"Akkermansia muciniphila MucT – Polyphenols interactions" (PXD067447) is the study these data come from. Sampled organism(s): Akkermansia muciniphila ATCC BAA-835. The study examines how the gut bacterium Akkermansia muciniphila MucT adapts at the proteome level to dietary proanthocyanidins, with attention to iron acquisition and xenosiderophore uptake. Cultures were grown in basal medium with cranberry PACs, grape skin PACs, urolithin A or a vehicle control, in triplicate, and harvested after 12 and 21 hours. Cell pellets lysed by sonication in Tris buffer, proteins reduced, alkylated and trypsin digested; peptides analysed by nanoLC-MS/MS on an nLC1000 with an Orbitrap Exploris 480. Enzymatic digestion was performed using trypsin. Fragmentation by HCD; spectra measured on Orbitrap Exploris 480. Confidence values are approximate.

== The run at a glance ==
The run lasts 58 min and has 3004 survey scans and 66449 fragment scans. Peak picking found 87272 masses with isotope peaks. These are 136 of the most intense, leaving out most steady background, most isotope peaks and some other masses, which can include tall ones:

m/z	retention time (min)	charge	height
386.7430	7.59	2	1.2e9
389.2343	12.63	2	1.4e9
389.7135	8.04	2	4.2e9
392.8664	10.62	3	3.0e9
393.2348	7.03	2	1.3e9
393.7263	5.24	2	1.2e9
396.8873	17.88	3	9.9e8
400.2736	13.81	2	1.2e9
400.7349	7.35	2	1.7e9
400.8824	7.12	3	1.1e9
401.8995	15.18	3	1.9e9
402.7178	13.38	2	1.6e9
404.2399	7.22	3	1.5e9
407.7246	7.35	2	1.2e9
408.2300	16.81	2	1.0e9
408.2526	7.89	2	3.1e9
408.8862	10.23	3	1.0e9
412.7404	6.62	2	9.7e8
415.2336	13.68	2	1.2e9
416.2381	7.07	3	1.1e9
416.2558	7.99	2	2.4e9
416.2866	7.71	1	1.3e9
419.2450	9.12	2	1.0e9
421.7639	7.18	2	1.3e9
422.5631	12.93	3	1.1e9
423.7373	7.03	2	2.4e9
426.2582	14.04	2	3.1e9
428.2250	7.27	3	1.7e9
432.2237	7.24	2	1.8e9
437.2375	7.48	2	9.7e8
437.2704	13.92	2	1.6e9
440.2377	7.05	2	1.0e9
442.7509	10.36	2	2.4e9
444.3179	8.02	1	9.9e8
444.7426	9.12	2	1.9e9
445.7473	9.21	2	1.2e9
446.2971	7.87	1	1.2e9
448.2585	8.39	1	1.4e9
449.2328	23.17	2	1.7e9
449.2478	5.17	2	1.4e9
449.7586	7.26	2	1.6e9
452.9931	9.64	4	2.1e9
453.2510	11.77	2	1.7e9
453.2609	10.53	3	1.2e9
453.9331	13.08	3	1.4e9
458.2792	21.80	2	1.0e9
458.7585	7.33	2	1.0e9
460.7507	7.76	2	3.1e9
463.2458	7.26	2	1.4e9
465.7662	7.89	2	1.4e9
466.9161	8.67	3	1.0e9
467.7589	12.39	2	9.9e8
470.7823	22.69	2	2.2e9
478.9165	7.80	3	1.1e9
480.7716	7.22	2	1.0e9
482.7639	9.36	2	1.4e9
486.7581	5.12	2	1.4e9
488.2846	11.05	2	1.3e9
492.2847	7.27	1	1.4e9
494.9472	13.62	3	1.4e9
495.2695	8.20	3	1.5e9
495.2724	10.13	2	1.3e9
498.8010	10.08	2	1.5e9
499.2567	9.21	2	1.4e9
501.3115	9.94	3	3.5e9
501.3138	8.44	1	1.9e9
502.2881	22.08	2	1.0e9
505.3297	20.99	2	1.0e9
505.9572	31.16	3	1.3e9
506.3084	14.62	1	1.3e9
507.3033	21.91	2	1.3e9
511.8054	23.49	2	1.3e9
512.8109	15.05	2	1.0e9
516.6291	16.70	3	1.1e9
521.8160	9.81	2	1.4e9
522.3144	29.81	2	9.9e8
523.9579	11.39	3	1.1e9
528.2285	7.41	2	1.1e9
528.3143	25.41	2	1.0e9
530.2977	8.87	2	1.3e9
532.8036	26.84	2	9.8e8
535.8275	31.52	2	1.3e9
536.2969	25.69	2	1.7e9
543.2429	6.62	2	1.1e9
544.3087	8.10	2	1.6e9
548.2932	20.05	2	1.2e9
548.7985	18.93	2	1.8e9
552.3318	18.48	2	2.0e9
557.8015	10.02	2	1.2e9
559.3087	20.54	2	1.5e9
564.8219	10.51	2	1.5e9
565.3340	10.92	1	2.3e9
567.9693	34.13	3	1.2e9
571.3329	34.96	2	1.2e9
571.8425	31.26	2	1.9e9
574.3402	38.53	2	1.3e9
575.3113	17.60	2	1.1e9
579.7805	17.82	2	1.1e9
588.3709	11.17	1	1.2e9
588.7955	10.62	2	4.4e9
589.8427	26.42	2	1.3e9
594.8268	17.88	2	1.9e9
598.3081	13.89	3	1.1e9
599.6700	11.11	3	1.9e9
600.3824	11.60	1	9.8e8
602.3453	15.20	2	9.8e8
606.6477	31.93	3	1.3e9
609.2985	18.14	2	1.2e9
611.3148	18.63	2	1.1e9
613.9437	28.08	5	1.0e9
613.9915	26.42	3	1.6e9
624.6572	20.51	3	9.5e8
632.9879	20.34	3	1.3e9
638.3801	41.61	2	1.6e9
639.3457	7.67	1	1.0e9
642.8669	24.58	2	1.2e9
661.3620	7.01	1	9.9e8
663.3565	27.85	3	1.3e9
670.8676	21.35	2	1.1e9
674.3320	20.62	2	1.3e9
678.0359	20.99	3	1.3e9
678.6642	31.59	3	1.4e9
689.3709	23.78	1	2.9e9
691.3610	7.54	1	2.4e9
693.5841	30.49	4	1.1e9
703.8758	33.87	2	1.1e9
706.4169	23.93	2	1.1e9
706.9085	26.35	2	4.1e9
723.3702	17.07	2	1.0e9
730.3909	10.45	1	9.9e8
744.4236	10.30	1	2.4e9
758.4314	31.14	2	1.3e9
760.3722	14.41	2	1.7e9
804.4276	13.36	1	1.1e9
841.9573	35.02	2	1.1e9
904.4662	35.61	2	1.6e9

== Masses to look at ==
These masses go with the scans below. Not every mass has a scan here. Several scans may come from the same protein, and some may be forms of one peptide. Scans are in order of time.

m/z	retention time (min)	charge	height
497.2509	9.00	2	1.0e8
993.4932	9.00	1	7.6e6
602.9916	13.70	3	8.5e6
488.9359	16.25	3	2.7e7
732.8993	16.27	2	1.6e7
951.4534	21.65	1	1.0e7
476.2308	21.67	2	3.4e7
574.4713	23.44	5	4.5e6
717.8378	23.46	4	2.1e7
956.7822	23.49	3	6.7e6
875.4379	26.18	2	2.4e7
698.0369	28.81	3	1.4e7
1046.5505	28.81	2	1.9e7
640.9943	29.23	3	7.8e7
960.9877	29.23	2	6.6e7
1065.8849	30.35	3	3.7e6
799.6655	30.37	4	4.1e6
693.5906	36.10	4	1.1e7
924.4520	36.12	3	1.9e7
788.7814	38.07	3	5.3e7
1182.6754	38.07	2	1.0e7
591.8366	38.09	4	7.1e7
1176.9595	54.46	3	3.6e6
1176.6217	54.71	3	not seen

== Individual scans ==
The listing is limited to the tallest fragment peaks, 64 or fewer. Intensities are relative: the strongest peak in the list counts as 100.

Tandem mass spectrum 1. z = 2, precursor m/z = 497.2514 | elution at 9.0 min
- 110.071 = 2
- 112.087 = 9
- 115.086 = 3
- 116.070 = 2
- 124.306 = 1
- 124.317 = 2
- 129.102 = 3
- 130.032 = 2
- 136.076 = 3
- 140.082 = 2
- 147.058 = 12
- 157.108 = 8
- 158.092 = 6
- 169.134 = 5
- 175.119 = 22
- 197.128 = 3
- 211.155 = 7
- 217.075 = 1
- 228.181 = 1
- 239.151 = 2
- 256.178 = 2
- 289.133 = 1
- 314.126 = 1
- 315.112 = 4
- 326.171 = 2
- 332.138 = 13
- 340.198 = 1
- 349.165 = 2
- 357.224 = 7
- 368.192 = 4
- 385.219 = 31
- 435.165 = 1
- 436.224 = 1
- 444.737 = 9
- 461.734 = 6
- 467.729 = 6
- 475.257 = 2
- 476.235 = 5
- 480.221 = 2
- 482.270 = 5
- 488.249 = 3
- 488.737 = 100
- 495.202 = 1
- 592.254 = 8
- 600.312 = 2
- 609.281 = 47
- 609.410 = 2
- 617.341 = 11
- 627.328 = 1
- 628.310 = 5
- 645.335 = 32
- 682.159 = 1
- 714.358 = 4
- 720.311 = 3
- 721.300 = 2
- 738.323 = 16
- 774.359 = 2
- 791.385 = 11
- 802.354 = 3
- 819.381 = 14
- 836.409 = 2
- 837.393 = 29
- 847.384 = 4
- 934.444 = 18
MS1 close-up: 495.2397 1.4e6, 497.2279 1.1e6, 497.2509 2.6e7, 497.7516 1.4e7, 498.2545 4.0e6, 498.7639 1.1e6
First choice: RVEPYC[+71.0371]R 0.90
Ions assigned: {"parent-NH3^2": 488.737, "y4": 609.281, "b5": 645.335, "b3": 385.219, "y6": 837.393, "y1": 175.119, "y5": 738.323, "b6": 819.381, "y2-NH3": 332.138, "a6": 791.385, "a5": 617.341, "R-NH3 immonium": 112.087, "y1-H2O": 157.108, "y4-NH3": 592.254, "a3": 357.224, "y1-NH3": 158.092, "b5-NH3": 628.310, "b4": 482.270, "b3-NH3": 368.192, "parent-H2O^2": 488.249, "Y immonium": 136.076, "y5-H2O": 720.311, "b6-NH3": 802.354, "b2": 256.178, "internal VEP": 326.171, "b2-NH3": 239.151, "y2": 349.165, "y5-NH3": 721.300, "y3-NH3": 495.202, "b5-H2O": 627.328, "a2": 228.181}

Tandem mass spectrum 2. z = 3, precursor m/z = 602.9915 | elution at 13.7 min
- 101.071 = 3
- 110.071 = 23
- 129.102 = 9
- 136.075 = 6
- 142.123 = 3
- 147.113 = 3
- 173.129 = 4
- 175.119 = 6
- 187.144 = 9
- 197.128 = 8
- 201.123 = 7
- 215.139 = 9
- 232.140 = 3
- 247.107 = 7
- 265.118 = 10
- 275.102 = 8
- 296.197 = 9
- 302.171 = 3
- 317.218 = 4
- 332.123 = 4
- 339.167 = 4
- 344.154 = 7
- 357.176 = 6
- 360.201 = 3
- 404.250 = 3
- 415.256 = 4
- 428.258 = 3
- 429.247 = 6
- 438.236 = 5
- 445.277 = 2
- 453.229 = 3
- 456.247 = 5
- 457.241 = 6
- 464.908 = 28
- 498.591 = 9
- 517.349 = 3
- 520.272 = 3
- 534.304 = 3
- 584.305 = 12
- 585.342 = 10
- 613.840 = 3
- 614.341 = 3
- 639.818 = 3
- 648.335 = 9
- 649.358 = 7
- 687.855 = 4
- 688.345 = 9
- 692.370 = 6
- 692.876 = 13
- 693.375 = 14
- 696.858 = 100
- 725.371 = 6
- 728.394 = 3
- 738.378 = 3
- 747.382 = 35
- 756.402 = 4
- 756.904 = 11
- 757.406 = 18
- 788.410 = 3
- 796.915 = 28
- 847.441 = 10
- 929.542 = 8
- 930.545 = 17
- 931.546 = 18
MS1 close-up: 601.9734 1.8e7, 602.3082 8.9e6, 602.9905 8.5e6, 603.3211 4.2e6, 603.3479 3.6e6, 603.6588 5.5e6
First choice: LTVTPQGAHLASGGREGR 0.99
Ions assigned: {"y14^2": 696.858, "y15^2": 747.382, "y16^2": 796.915, "H immonium": 110.071, "y12^2": 584.305, "y17^2": 847.441, "y15^3": 498.591, "y14-NH3^2": 688.345, "b2": 215.139, "b3-H2O": 296.197, "y13^2": 648.335, "a2": 187.144, "b2-H2O": 197.128, "y3-NH3": 344.154, "internal TV": 201.123, "y1": 175.119, "internal TV-CO": 173.129, "y14-H2O^2": 687.855, "b4": 415.256, "Q immonium": 101.071, "y15-H2O^2": 738.378, "y10^2": 520.272, "b16^2": 788.410, "internal TVT": 302.171, "y13-NH3^2": 639.818, "y2": 232.140}

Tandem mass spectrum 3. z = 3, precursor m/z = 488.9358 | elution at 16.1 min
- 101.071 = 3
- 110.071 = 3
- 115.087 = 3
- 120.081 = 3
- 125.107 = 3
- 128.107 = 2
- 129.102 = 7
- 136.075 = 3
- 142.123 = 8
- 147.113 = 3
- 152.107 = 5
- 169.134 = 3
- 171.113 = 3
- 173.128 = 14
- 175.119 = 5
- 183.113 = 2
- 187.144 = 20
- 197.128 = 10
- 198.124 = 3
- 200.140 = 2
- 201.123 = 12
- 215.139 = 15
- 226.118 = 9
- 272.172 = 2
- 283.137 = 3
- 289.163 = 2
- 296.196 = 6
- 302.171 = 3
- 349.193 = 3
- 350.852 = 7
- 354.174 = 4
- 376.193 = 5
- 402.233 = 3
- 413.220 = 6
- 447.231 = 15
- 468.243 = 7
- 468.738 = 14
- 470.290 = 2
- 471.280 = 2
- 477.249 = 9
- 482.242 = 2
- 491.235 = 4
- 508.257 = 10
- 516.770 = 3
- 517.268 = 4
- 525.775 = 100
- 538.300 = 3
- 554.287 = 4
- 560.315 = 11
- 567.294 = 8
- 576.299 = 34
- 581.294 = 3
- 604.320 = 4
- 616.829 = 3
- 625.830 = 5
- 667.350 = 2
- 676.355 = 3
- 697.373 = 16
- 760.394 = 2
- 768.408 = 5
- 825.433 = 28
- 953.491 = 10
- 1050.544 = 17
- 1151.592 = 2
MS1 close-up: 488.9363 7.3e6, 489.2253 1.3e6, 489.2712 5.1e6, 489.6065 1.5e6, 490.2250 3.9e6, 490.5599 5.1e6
Relative to scan 2, this peptide measures about 342.17 Da lighter. The peaks in common include scan 2's b2 and y1. Moved by the same mass, divided by the ion's charge: that scan's y10^2 to 349.193 (y7^2 here), y12^2 to 413.220 (y9^2 here), y13^2 to 477.249 (y10^2 here), y14^2 to 525.775 (y11^2 here), y15^2 to 576.299 (y12^2 here).
First choice: LTVTPQGAHLASGGR 0.99
Ions assigned: {"y11^2": 525.775, "y12^2": 576.299, "y9": 825.433, "a2": 187.144, "y11": 1050.544, "y7": 697.373, "b2": 215.139, "y5": 447.231, "internal TV-CO": 173.128, "y10-NH3^2": 468.738, "internal TV": 201.123, "y6": 560.315, "y10": 953.491, "b2-H2O": 197.128, "internal PQ": 226.118, "y10^2": 477.249, "y12-H2O^2": 567.294, "y10-H2O^2": 468.243, "b3-H2O": 296.196, "y9^2": 413.220, "y4": 376.193, "y1": 175.119, "y8": 768.408, "y13^2": 625.830, "internal PQGAHL": 604.320, "y11-H2O^2 13C": 517.268, "internal PQGAH": 491.235, "internal PQGA": 354.174, "y14^2": 676.355, "H immonium": 110.071, "y11-H2O^2": 516.770, "internal PQ-CO": 198.124, "y13-H2O^2": 616.829, "internal TVT": 302.171, "Q immonium": 101.071, "y7^2": 349.193, "y12": 1151.592, "internal TV-H2O": 183.113, "y14-H2O^2": 667.350, "y3": 289.163}

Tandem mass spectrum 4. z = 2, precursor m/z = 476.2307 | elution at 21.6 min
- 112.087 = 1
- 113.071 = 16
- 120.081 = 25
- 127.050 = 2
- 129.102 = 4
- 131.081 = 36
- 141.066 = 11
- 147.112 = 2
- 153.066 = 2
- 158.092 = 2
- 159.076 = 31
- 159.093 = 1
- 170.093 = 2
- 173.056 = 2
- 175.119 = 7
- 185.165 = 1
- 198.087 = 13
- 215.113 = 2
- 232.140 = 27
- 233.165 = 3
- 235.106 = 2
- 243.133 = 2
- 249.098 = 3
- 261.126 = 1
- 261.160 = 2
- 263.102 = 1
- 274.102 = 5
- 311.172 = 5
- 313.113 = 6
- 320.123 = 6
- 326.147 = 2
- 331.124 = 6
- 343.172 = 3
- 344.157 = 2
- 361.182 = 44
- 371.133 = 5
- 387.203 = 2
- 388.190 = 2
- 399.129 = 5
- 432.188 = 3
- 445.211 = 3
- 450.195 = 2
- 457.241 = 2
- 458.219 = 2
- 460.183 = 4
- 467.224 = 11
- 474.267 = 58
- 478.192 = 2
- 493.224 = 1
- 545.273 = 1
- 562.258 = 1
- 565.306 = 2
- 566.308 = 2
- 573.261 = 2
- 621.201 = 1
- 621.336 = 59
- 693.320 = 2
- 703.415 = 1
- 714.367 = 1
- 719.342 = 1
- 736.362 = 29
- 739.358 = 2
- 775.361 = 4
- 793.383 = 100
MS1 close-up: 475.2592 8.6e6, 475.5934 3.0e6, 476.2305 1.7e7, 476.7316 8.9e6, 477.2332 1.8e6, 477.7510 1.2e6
First choice: GTGDFLEGR 0.99
Ions assigned: {"y7": 793.383, "y5": 621.336, "y4": 474.267, "y3": 361.182, "a2": 131.081, "b2": 159.076, "y6": 736.362, "y2": 232.140, "F immonium": 120.081, "b3-H2O": 198.087, "b2-H2O": 141.066, "parent-H2O^2": 467.224, "y1": 175.119, "b4-H2O": 313.113, "b4": 331.124, "internal GDF": 320.123, "internal TGD": 274.102, "y5^2": 311.172, "b5-H2O": 460.183, "internal FL-CO": 233.165, "y3-H2O": 343.172, "y2-NH3": 215.113, "b5": 478.192, "y3-NH3": 344.157, "y1-NH3": 158.092, "y7-H2O^2": 388.190, "internal FL": 261.160, "y4-NH3": 457.241, "internal LE": 243.133, "internal GD": 173.056, "internal DF-CO": 235.106, "a5": 450.195, "b6-H2O": 573.261, "internal DF": 263.102, "y6-NH3": 719.342, "R-NH3 immonium": 112.087}

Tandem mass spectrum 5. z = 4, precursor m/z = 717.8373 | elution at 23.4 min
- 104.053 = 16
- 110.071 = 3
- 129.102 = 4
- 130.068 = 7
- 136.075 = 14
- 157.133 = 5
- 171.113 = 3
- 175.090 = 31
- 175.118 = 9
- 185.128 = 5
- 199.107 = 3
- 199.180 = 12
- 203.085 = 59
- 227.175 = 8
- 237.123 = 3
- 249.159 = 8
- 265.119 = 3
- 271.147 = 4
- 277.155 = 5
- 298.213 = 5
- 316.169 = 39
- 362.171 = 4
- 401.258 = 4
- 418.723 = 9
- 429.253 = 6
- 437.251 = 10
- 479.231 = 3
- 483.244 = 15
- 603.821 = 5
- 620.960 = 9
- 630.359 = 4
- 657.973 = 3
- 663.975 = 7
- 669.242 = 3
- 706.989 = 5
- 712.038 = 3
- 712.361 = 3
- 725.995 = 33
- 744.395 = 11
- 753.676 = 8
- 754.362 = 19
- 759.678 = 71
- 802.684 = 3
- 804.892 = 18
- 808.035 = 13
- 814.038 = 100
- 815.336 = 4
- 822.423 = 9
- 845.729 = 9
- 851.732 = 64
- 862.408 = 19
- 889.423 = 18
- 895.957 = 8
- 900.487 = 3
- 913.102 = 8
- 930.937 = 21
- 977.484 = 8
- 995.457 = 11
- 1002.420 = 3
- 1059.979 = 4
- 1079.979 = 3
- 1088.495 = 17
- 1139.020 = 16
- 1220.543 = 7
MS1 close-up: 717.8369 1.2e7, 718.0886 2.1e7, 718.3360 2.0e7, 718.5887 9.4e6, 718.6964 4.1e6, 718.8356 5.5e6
First choice: MAILYTGEEHDTPKMADEQRDYVR 0.99
Ions assigned: {"y20^3": 814.038, "y19^3": 759.678, "y21^3": 851.732, "b2": 203.085, "b3": 316.169, "y18^3": 725.995, "a2": 175.090, "y15^2": 930.937, "y14^2": 862.408, "y12^2": 754.362, "y13^2": 804.892, "y22^3": 889.423, "y18^2": 1088.495, "y19^2": 1139.020, "M immonium": 104.053, "y7^2": 483.244, "Y immonium": 136.075, "internal IL-CO": 199.180, "y16^2": 995.457, "y3": 437.251, "y6^2": 418.723, "y15^3": 620.960, "y1": 175.118, "internal IL": 227.175, "internal LY-CO": 249.159, "y23^3": 913.102, "y16^3": 663.975, "y20^2": 1220.543, "b4": 429.253, "internal AIL": 298.213, "internal AI-CO": 157.133, "internal AI": 185.128, "y17^3": 706.989, "internal LY": 277.155, "y17^2": 1059.979, "a4": 401.258, "internal YT": 265.119, "internal YT-CO": 237.123, "y18-NH3^2": 1079.979, "H immonium": 110.071}
Further peaks fit a co-eluting peptide: TPYFGVDKEGGTGVNSSAPIR (3+), giving b2 199.107, b3 362.171, y6 630.359, y7 744.395, y9 900.487

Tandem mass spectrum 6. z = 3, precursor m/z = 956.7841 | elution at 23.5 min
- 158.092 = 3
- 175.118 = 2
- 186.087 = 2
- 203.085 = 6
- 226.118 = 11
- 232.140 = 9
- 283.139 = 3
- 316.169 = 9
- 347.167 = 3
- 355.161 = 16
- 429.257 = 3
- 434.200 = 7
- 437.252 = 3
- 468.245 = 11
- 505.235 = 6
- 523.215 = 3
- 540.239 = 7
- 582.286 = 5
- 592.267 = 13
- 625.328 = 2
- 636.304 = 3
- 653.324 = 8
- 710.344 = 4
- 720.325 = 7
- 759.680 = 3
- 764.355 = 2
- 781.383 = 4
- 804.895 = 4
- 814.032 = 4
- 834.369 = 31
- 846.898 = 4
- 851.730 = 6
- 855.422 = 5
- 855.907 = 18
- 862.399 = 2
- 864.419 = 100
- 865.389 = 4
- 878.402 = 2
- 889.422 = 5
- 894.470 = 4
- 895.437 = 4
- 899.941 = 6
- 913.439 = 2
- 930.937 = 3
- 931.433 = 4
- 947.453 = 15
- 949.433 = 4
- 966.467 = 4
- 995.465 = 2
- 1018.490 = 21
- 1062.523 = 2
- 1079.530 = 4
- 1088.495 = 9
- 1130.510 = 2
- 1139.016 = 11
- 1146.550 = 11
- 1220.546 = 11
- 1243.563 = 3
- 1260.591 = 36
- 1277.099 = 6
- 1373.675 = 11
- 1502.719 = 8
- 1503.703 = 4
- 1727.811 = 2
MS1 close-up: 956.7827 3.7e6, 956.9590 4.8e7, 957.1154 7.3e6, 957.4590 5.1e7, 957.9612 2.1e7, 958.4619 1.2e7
The same neutral mass as scan 5, in a different charge state and at about the same time. Recurring here: that scan's y14^2, y15^2, y16^2, y18^2, y19^2, y20^2, y21^3 and y22^3.
First choice: MAILYTGEEHDTPKMADEQRDYVR 0.90
Ions assigned: {"y7-H2O": 947.453, "y20^2": 1220.546, "y19^2": 1139.016, "y18^2": 1088.495, "b3": 316.169, "y21^3": 851.730, "b2": 203.085, "y21^2": 1277.099, "y22^3": 889.422, "y15^2 13C": 931.433, "y13^2": 804.895, "y1-NH3": 158.092, "y15^2": 930.937, "b4": 429.257, "y3": 437.252, "y1": 175.118, "y14^2": 862.399, "y16^2": 995.465, "y19-NH3^2": 1130.510}
Further peaks fit a co-eluting peptide: NAPQEINQAINQSASDGR (2+), giving b2 186.087, y2 232.140, b3 283.139, y3 347.167, y4 434.200, y5 505.235, b5 540.239, y6 592.267, b6 653.324, y7 720.325, y8 834.369, b9 966.467, y10 1018.490, y11 1146.550, y12 1260.591, y13 1373.675, y14 1502.719

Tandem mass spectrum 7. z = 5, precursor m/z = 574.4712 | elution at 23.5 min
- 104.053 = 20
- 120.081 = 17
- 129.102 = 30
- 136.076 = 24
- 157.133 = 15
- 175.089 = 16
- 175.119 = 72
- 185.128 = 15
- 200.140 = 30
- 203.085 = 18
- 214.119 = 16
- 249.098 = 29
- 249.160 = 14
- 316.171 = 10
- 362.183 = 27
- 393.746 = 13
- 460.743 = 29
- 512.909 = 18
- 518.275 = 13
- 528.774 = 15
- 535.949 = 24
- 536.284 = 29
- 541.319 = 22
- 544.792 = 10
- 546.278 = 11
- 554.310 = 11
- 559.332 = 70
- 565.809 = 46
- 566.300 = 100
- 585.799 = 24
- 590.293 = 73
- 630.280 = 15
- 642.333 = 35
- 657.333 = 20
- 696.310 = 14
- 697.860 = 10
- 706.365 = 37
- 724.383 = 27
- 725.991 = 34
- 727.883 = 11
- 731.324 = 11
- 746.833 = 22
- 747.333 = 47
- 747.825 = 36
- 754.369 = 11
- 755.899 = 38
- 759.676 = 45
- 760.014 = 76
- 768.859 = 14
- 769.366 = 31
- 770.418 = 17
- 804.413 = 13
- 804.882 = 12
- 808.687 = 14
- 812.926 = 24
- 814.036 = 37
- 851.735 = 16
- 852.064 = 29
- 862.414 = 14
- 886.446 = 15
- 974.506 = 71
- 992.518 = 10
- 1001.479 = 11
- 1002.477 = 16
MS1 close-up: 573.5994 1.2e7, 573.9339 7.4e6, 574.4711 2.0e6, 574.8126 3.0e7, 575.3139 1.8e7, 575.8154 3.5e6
Same neutral mass as scan 5, in a different charge state and at about the same time. The peaks in common include scan 5's y1, y12^2, y13^2, y14^2, y18^3, y19^3, y20^3 and y21^3.
First choice: MAILYTGEEHDTPKMADEQRDYVR 0.90
Ions assigned: {"y19^3 13C": 760.014, "y1": 175.119, "y19^3": 759.676, "y20^3": 814.036, "y18^3": 725.991, "y21^3 13C": 852.064, "Y immonium": 136.076, "M immonium": 104.053, "b2": 203.085, "y21^3": 851.735, "a2": 175.089, "y14^2": 862.414, "y13^2": 804.882, "y12^2": 754.369, "b3": 316.171}

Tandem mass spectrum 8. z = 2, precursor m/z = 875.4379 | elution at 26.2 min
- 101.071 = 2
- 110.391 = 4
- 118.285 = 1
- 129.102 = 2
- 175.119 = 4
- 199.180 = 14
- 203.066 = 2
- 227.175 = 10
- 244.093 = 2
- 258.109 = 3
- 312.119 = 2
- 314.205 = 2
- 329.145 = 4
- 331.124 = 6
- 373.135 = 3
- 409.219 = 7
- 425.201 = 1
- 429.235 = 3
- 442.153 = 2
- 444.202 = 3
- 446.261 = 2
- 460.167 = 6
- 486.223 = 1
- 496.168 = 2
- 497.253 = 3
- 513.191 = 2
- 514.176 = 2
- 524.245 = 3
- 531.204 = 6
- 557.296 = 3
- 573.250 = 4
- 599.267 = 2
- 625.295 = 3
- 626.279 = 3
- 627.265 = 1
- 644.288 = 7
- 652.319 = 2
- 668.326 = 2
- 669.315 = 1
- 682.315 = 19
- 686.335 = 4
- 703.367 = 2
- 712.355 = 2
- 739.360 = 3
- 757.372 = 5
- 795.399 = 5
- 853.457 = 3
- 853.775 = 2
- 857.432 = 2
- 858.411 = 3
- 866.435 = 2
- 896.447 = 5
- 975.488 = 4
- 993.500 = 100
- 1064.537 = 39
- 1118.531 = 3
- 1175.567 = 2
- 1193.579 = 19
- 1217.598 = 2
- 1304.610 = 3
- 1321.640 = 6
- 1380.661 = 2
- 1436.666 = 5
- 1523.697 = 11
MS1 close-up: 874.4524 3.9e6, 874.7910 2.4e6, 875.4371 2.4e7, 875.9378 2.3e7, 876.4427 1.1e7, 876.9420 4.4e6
First choice: LLSDQEAPTLGTDAYR 0.99
Ions assigned: {"y9": 993.500, "y10": 1064.537, "y6": 682.315, "y11": 1193.579, "a2": 199.180, "y14": 1523.697, "b2": 227.175, "y3": 409.219, "internal SDQE": 460.167, "y12": 1321.640, "internal SDQ": 331.124, "y7": 795.399, "b7": 757.372, "y8": 896.447, "y13": 1436.666, "b6": 686.335, "y1": 175.119, "y9-H2O": 975.488, "internal QEA": 329.145, "y12-NH3": 1304.610, "b4": 429.235, "internal QE": 258.109, "y9^2": 497.253, "internal DQE": 373.135, "y4": 524.245, "b7-H2O": 739.360, "b5": 557.296, "y5": 625.295, "internal DQ": 244.093, "b6-H2O": 668.326, "y11-H2O": 1175.567, "Q immonium": 101.071, "y12-H2O^2": 652.319, "b3": 314.205, "internal SD": 203.066, "parent-H2O^2": 866.435, "b6-NH3": 669.315}

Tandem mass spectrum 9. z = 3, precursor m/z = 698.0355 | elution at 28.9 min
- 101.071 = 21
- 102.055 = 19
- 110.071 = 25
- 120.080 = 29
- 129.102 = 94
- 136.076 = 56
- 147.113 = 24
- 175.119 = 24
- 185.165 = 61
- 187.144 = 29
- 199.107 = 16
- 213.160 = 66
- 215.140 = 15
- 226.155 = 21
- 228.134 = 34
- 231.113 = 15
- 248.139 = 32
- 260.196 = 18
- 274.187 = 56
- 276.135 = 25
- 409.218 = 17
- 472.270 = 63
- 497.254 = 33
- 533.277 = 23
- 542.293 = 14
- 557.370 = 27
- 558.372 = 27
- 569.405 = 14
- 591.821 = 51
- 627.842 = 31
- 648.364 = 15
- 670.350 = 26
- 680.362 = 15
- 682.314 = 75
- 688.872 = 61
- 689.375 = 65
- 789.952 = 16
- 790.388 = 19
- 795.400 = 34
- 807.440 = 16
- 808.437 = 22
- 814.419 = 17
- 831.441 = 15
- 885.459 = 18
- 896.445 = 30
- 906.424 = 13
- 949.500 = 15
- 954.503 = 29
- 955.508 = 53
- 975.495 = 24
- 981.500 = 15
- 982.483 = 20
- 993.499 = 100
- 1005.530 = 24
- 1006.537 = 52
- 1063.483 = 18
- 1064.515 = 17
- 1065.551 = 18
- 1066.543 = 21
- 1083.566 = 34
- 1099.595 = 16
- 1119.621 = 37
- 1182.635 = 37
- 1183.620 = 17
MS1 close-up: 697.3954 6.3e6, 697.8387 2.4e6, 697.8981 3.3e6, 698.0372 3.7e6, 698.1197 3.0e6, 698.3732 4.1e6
Relative to scan 8, this peptide measures about 342.22 Da heavier. Shared peaks include that scan's y1, y3, y6, y7, y8, y9 and y9^2. Moved by the same mass: scan 8's b2 to 569.405 (b5 here), b7 to 1099.595 (b10 here).
First choice: TLKLLSDQEAPTLGTDAYR 0.90
Ions assigned: {"y9": 993.499, "y6": 682.314, "Y immonium": 136.076, "y7": 795.400, "y9^2": 497.254, "y8": 896.445, "a2": 187.144, "y1": 175.119, "y9-H2O": 975.495, "Q immonium": 101.071, "E immonium": 102.055, "y3": 409.218, "b10": 1099.595, "b2": 215.140, "b5": 569.405}

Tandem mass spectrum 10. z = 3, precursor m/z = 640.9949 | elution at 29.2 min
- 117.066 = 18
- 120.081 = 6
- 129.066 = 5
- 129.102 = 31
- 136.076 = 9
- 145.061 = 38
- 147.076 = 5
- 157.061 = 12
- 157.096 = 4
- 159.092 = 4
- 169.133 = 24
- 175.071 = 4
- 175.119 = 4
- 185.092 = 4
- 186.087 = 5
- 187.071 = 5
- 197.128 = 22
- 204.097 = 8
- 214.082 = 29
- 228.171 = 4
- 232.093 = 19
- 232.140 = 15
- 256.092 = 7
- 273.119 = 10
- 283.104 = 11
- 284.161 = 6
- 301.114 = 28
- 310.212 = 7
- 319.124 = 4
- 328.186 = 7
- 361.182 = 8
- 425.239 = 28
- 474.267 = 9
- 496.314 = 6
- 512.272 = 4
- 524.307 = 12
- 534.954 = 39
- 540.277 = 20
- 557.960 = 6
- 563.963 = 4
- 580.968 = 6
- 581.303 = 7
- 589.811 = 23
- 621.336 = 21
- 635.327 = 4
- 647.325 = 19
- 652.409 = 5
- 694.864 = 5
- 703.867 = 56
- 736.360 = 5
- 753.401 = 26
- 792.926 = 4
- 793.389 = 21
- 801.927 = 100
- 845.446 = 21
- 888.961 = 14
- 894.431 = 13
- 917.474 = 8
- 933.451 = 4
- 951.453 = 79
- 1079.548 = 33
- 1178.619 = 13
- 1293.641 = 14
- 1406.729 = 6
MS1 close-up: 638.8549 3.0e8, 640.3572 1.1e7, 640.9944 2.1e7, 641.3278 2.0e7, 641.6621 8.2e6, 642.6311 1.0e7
Relative to scan 4, this peptide measures about 969.52 Da heavier. The peaks in common include that scan's y1, y2, y3, y4, y5, y6 and y7.
First choice: SGSSPVLDVKGTGDFLEGR 0.99
Ions assigned: {"y15^2": 801.927, "y9": 951.453, "y13^2": 703.867, "b2": 145.061, "y10": 1079.548, "b3-H2O": 214.082, "internal PVLD": 425.239, "b4-H2O": 301.114, "y14^2": 753.401, "internal PV-CO": 169.133, "y11^2": 589.811, "internal PV": 197.128, "y7": 793.389, "y5": 621.336, "y16^2": 845.446, "y10^2": 540.277, "y12^2": 647.325, "b3": 232.093, "a2": 117.066, "y2": 232.140, "y12": 1293.641, "y17^2": 888.961, "y8": 894.431, "y11": 1178.619, "internal SS-H2O": 157.061, "internal PVLDV": 524.307, "y4": 474.267, "y3": 361.182, "y18^2": 917.474, "a3": 204.097, "y11-NH3^2": 581.303, "internal VLD": 328.186, "internal PVL": 310.212, "y13": 1406.729, "F immonium": 120.081, "internal SPV": 284.161, "internal SS-CO": 147.076, "internal EG": 187.071, "y6": 736.360, "y13-H2O^2": 694.864, "internal SP": 185.092, "y15-H2O^2": 792.926, "internal SS": 175.071, "internal VK": 228.171, "b4": 319.124, "y1": 175.119, "internal SP-CO": 157.096, "y16^3": 563.963}

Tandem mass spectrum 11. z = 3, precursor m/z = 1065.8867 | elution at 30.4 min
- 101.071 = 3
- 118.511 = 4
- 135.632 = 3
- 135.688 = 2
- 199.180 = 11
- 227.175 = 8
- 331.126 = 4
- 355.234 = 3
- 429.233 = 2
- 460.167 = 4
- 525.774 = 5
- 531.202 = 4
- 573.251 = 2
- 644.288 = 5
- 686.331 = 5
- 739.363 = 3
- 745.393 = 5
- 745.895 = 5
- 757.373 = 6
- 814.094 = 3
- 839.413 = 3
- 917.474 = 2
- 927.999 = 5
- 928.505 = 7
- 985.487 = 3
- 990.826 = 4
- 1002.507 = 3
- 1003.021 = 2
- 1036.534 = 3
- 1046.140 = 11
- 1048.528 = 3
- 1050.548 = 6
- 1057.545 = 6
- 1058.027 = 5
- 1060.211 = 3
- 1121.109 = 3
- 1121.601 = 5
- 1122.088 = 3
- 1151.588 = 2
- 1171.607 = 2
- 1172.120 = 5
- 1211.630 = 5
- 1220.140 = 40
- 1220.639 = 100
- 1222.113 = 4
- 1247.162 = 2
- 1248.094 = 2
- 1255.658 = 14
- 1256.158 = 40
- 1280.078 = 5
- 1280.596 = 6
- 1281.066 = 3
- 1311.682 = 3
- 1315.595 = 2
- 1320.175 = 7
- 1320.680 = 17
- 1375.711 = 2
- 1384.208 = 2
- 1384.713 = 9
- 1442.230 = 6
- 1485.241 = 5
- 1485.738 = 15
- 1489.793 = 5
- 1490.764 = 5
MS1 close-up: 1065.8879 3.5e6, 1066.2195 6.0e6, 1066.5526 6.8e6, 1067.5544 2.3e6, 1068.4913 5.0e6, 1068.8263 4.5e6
Against scan 8, this peptide measures about 1445.78 Da heavier. Recurring here: that scan's b2, b4, b6 and b7. Shifted by that mass, divided by the ion's charge: scan 8's y9^2 to 1220.140 (y24^2 here).
First choice: LLSDQEAPTLGTDAYRLTVTPQGAHLASGGR 0.90
Ions assigned: {"y24^2 13C": 1220.639, "y24^2": 1220.140, "y25^2 13C": 1256.158, "y26^2 13C": 1320.680, "y29^2 13C": 1485.738, "y25^2": 1255.658, "a2": 199.180, "b2": 227.175, "y18^2 13C": 928.505, "y26^2": 1320.175, "b7": 757.373, "y11": 1050.548, "y24-NH3^2": 1211.630, "y18^2": 927.999, "y11^2": 525.774, "b6": 686.331, "y29^2": 1485.241, "internal SDQE": 460.167, "internal SDQ": 331.126, "y26-NH3^2": 1311.682, "b7-H2O": 739.363, "b21^2": 1122.088, "parent-NH3^3": 1060.211, "Q immonium": 101.071, "y12": 1151.588, "y27-NH3^2": 1375.711, "y23^2": 1171.607, "b4": 429.233, "y25-NH3^2": 1247.162, "y27^2": 1384.208}

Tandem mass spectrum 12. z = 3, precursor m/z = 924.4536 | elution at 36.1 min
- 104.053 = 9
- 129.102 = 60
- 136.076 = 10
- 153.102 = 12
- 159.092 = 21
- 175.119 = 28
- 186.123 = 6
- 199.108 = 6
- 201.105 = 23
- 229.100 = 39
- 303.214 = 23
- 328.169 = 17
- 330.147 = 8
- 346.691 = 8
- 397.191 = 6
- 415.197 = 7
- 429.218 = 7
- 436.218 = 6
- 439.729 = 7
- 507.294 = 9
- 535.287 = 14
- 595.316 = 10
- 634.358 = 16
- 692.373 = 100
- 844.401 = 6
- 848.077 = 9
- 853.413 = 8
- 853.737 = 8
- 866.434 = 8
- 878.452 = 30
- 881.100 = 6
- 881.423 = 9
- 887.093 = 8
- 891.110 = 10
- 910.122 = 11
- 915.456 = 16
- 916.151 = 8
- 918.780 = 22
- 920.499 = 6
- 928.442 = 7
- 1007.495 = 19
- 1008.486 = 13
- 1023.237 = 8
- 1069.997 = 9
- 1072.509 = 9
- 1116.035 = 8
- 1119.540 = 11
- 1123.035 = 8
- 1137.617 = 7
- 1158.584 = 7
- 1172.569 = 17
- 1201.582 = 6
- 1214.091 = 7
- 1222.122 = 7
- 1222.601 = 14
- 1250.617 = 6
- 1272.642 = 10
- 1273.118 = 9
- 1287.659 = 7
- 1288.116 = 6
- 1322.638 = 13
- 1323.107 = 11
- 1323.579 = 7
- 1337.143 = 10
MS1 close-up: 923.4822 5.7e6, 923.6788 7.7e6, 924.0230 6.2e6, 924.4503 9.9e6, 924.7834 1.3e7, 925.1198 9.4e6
First choice: KGSYVVNCAITPM[+15.9949]VS[-18.0106]LCEWPYEKR 0.20; alternatively KGSYVVNCAIT[-18.0106]PM[+15.9949]VSLCEWPYEKR 0.15
Localization is not certain.
Ions assigned, taking the likeliest candidate: {"y5": 692.373, "y6": 878.452, "y1": 175.119, "y2": 303.214, "parent-NH3^3": 918.780, "W immonium": 159.092, "y7": 1007.495, "b6": 634.358, "b5": 535.287, "y4": 595.316, "Y immonium": 136.076, "a5": 507.294, "M immonium": 104.053, "y5^2": 346.691, "internal M[+15.9949]VS[-18.0106]L": 429.218, "y6^2": 439.729, "b2": 186.123, "b4": 436.218}

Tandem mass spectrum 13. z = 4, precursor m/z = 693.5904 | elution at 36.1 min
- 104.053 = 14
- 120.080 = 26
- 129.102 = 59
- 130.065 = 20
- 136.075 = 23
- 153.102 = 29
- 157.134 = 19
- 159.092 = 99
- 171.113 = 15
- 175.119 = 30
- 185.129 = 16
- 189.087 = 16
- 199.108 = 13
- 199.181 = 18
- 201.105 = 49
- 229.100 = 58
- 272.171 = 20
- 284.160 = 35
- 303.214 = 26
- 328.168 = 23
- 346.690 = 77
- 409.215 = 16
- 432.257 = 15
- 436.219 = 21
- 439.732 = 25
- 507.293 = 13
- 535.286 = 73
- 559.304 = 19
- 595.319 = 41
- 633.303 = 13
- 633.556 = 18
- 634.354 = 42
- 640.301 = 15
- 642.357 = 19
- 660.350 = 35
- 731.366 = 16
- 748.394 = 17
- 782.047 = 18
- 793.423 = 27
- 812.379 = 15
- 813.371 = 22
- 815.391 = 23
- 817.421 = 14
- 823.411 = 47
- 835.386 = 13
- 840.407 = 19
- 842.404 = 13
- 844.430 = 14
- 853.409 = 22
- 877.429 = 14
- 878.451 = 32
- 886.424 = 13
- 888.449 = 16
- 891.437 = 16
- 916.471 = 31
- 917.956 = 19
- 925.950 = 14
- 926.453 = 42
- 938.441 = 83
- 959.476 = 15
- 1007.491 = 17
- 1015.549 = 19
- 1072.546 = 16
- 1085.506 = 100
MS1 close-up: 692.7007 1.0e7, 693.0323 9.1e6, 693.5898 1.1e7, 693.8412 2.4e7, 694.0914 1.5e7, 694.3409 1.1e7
First choice: KGSYVVNCAIT[-18.0106]PM[+15.9949]VSLCEWPYEKR 0.50; alternatively KGSYVVNCAITPM[+15.9949]VS[-18.0106]LCEWPYEKR 0.30
Localization is not certain.
Ions assigned, taking the likeliest candidate: {"W immonium": 159.092, "b18-H2O^2": 938.441, "y5^2": 346.690, "b5": 535.286, "b6": 634.354, "y4": 595.319, "y6": 878.451, "y1": 175.119, "y2": 303.214, "y6^2": 439.732, "Y immonium": 136.075, "b4": 436.219, "y7": 1007.491, "b7": 748.394, "b14^2": 731.366, "y3": 432.257, "M immonium": 104.053, "y4^3": 199.108, "a5": 507.293}

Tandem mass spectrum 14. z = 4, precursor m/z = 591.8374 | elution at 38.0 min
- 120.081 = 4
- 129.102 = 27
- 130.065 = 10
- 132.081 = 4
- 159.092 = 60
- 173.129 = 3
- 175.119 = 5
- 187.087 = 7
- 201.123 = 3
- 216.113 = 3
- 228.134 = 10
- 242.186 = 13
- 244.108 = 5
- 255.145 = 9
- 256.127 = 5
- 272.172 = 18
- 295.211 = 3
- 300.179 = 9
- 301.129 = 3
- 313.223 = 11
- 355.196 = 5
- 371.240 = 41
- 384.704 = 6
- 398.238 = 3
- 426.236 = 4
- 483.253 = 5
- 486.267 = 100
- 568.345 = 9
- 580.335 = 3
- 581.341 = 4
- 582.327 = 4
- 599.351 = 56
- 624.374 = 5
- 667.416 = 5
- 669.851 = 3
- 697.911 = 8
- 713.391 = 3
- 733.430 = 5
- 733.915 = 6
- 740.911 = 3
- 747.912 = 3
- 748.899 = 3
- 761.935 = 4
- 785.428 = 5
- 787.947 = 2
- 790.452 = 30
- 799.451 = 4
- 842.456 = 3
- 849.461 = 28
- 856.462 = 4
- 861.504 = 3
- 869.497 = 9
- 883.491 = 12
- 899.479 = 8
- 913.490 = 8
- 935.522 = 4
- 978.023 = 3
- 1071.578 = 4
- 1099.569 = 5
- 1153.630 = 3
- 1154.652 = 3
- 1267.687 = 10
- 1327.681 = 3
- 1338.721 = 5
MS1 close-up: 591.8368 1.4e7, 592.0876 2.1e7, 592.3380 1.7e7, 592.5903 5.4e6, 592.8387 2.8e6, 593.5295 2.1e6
First choice: IKAPSAVPLRVDFAGGWLDVPR 0.99
Ions assigned: {"y4": 486.267, "W immonium": 159.092, "y5": 599.351, "y3": 371.240, "b16^2": 790.452, "y15^2": 849.461, "y2": 272.172, "b2": 242.186, "b17^2": 883.491, "b3": 313.223, "b6": 568.345, "y2-NH3": 255.145, "y5^2": 300.179, "y8": 899.479, "b13^2": 697.911, "y6-NH3^2": 384.704, "y6": 785.428, "b7": 667.416, "internal GW": 244.108, "b12^2": 624.374, "internal PSAV": 355.196, "y1": 175.119, "y10-H2O": 1099.569, "internal APS": 256.127, "b14^2": 733.430, "y5-NH3": 582.327, "b15^2": 761.935, "y5-H2O": 581.341, "F immonium": 120.081, "internal GW-CO": 216.113, "y7": 842.456, "y18^2": 978.023, "b3-H2O": 295.211, "internal GGW": 301.129}

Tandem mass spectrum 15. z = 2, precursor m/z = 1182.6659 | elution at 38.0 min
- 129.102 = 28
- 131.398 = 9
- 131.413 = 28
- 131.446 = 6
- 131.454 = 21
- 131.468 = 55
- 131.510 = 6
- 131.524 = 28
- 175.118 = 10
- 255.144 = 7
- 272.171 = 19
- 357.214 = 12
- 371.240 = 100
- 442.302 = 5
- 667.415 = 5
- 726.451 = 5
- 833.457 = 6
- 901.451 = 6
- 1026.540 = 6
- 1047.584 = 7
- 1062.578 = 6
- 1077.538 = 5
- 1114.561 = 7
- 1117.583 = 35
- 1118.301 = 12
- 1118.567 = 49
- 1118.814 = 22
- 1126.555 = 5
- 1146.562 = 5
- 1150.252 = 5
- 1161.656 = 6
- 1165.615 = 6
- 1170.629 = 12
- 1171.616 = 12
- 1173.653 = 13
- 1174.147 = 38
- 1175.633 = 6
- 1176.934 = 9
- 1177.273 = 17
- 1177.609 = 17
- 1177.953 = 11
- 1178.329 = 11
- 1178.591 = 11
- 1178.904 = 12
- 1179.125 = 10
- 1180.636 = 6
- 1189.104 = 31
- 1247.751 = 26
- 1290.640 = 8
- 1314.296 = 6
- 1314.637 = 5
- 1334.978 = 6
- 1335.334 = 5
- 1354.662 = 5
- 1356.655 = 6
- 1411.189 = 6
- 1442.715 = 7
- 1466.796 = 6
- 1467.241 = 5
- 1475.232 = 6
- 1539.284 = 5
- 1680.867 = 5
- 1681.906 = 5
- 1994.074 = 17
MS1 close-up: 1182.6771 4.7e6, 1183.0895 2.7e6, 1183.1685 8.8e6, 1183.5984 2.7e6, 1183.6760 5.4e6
Same neutral mass as scan 14, at another charge and at about the same time. Recurring here: that scan's b7, y1, y2 and y3.
First choice: IKAPSAVPLRVDFAGGWLDVPR 0.90
Ions assigned: {"y3": 371.240, "parent-NH3^2": 1174.147, "y10": 1117.583, "b12": 1247.751, "y2": 272.171, "b19": 1994.074, "parent-H2O^2": 1173.653, "y1": 175.118, "y2-NH3": 255.144, "y19^2": 1026.540, "y15-NH3": 1680.867, "b7": 667.415, "y12-NH3": 1314.637}
Further peaks fit a co-eluting peptide: VSLGIKQLESDPWESINDRFKVGDMVTGQVAK (3+), giving b4 357.214, b7 726.451, y8 833.457, b11 1170.629

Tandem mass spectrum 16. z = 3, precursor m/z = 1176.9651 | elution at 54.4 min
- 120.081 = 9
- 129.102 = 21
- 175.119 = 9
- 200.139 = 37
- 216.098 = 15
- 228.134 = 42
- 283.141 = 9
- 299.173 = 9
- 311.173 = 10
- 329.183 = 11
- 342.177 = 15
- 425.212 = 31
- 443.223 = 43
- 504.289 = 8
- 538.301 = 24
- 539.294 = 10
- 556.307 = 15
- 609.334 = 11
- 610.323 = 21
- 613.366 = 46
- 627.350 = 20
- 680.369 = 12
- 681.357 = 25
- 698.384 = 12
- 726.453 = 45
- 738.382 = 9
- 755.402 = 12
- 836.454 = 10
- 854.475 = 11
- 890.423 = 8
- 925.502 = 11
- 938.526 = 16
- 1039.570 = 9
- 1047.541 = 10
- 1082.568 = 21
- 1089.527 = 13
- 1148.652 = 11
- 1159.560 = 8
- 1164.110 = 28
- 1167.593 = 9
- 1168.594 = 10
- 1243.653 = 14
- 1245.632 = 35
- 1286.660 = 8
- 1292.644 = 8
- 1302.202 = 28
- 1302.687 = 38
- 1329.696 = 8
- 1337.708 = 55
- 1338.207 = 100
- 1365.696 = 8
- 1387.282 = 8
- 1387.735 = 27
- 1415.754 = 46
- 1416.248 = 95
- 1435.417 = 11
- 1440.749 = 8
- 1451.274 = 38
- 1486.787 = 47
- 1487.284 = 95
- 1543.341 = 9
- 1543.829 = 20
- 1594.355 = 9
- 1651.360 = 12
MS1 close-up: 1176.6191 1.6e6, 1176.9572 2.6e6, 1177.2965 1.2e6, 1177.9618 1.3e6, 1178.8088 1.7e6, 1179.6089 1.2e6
First choice: NINTLAAGVALYYSVQLDEGMRPLPDIPNALAK as its M+1 isotope 0.99
Ions assigned: {"y24^2 13C": 1338.207, "y28^2 13C": 1487.284, "y26^2 13C": 1416.248, "y24^2": 1337.708, "y28^2": 1486.787, "y26^2": 1415.754, "y6": 613.366, "y7": 726.453, "b4": 443.223, "b2": 228.134, "y27^2": 1451.274, "a2": 200.139, "y22^2": 1245.632, "b4-H2O": 425.212, "y21^2": 1164.110, "y23^2": 1302.202, "b7-NH3": 681.357, "b5-H2O": 538.301, "b6-NH3": 610.323, "y1-H2O": 129.102, "y20^2": 1082.568, "b6": 627.350, "y9": 938.526, "b3": 342.177, "b5": 556.307, "internal NT": 216.098, "b7": 698.384, "b8": 755.402, "b7-H2O": 680.369, "y11": 1148.652, "b10": 925.502, "b9": 854.475, "b6-H2O": 609.334, "internal INT": 329.183, "internal INT-H2O": 311.173, "b9-H2O": 836.454, "b8-NH3": 738.382, "y29^2": 1543.341, "internal PNA": 283.141, "internal NAL": 299.173, "b24-H2O^2": 1286.660}

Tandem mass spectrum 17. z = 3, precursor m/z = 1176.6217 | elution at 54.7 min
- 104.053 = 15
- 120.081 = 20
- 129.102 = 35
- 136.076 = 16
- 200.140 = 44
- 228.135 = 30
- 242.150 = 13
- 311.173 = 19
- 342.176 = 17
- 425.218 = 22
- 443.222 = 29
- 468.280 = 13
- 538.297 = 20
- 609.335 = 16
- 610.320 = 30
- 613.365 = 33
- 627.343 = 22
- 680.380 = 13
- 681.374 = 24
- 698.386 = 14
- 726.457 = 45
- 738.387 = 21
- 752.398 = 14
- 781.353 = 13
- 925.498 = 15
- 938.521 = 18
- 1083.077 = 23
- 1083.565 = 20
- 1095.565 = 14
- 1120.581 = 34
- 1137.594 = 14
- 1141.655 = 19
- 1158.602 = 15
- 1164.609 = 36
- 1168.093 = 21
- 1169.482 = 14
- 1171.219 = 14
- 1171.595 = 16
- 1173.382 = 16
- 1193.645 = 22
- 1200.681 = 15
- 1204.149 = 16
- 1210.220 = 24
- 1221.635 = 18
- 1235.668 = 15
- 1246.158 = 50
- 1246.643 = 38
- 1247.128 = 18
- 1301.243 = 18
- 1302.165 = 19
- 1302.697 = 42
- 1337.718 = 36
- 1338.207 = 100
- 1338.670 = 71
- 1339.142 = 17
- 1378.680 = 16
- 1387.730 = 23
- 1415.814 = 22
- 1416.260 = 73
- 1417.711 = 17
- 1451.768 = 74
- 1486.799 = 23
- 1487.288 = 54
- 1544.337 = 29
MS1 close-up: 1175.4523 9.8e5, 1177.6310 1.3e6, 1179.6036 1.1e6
First choice: NINTLAAGVALYYSVQLDEGMRPLPDIPNALAK 0.90
Ions assigned: {"b14": 1451.768, "y7": 726.457, "a2": 200.140, "y24^2": 1337.718, "y1-H2O": 129.102, "y6": 613.365, "b6-NH3": 610.320, "b2": 228.135, "b4": 443.222, "y28^2": 1486.799, "b6": 627.343, "b4-H2O": 425.218, "b8-NH3": 738.387, "b5-H2O": 538.297, "y23^2": 1302.165, "y9": 938.521, "b3": 342.176, "b6-H2O": 609.335, "Y immonium": 136.076, "M immonium": 104.053, "b10": 925.498, "b7": 698.386, "b7-H2O": 680.380}

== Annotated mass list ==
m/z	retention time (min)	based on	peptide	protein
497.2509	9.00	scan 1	RVEPYC[+71.0371]R	Cytidyltransferase-related domain protein (B2ULM4)
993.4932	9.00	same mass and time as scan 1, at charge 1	RVEPYC[+71.0371]R	Cytidyltransferase-related domain protein (B2ULM4)
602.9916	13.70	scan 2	LTVTPQGAHLASGGREGR	beta-N-acetylhexosaminidase (B2UP58)
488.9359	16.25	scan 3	LTVTPQGAHLASGGR	beta-N-acetylhexosaminidase (B2UP58)
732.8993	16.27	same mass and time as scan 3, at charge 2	LTVTPQGAHLASGGR	beta-N-acetylhexosaminidase (B2UP58)
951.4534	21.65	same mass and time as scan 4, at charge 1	GTGDFLEGR	Cytidyltransferase-related domain protein (B2ULM4)
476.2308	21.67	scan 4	GTGDFLEGR	Cytidyltransferase-related domain protein (B2ULM4)
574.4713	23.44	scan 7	MAILYTGEEHDTPKMADEQRDYVR	Cytidyltransferase-related domain protein (B2ULM4)
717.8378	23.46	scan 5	MAILYTGEEHDTPKMADEQRDYVR	Cytidyltransferase-related domain protein (B2ULM4)
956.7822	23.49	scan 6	MAILYTGEEHDTPKMADEQRDYVR	Cytidyltransferase-related domain protein (B2ULM4)
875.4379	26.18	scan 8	LLSDQEAPTLGTDAYR	beta-N-acetylhexosaminidase (B2UP58)
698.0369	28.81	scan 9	TLKLLSDQEAPTLGTDAYR	beta-N-acetylhexosaminidase (B2UP58)
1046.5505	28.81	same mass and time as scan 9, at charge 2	TLKLLSDQEAPTLGTDAYR	beta-N-acetylhexosaminidase (B2UP58)
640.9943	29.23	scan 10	SGSSPVLDVKGTGDFLEGR	Cytidyltransferase-related domain protein (B2ULM4)
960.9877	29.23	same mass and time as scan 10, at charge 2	SGSSPVLDVKGTGDFLEGR	Cytidyltransferase-related domain protein (B2ULM4)
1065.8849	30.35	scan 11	LLSDQEAPTLGTDAYRLTVTPQGAHLASGGR	beta-N-acetylhexosaminidase (B2UP58)
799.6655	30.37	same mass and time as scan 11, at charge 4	LLSDQEAPTLGTDAYRLTVTPQGAHLASGGR	beta-N-acetylhexosaminidase (B2UP58)
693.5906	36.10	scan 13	KGSYVVNCAIT[-18.0106]PM[+15.9949]VSLCEWPYEKR (uncertain)	Cytidyltransferase-related domain protein (B2ULM4), if the peptide is right
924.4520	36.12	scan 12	KGSYVVNCAITPM[+15.9949]VS[-18.0106]LCEWPYEKR (only a guess)	Cytidyltransferase-related domain protein (B2ULM4), if the peptide is right
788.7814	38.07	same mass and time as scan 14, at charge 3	IKAPSAVPLRVDFAGGWLDVPR	Cytidyltransferase-related domain protein (B2ULM4)
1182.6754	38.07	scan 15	IKAPSAVPLRVDFAGGWLDVPR	Cytidyltransferase-related domain protein (B2ULM4)
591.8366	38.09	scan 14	IKAPSAVPLRVDFAGGWLDVPR	Cytidyltransferase-related domain protein (B2ULM4)
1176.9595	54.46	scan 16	NINTLAAGVALYYSVQLDEGMRPLPDIPNALAK as its M+1 isotope	Cytidyltransferase-related domain protein (B2ULM4)
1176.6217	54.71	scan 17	NINTLAAGVALYYSVQLDEGMRPLPDIPNALAK	Cytidyltransferase-related domain protein (B2ULM4)

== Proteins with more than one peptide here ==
- Scans 1, 4, 5, 6, 7, 10, 14, 15, 16 and 17: 6 peptides of Cytidyltransferase-related domain protein (Amuc_1591, B2ULM4). These scans cover residues 138-159, 230-272, 288-320 and 353-359 of its 363 residues. Scans 12 and 13 may belong here too.
- Scans 2, 3, 8, 9 and 11: 5 peptides of beta-N-acetylhexosaminidase (Amuc_2019, B2UP58). These scans cover residues 55-91 of its 504 residues.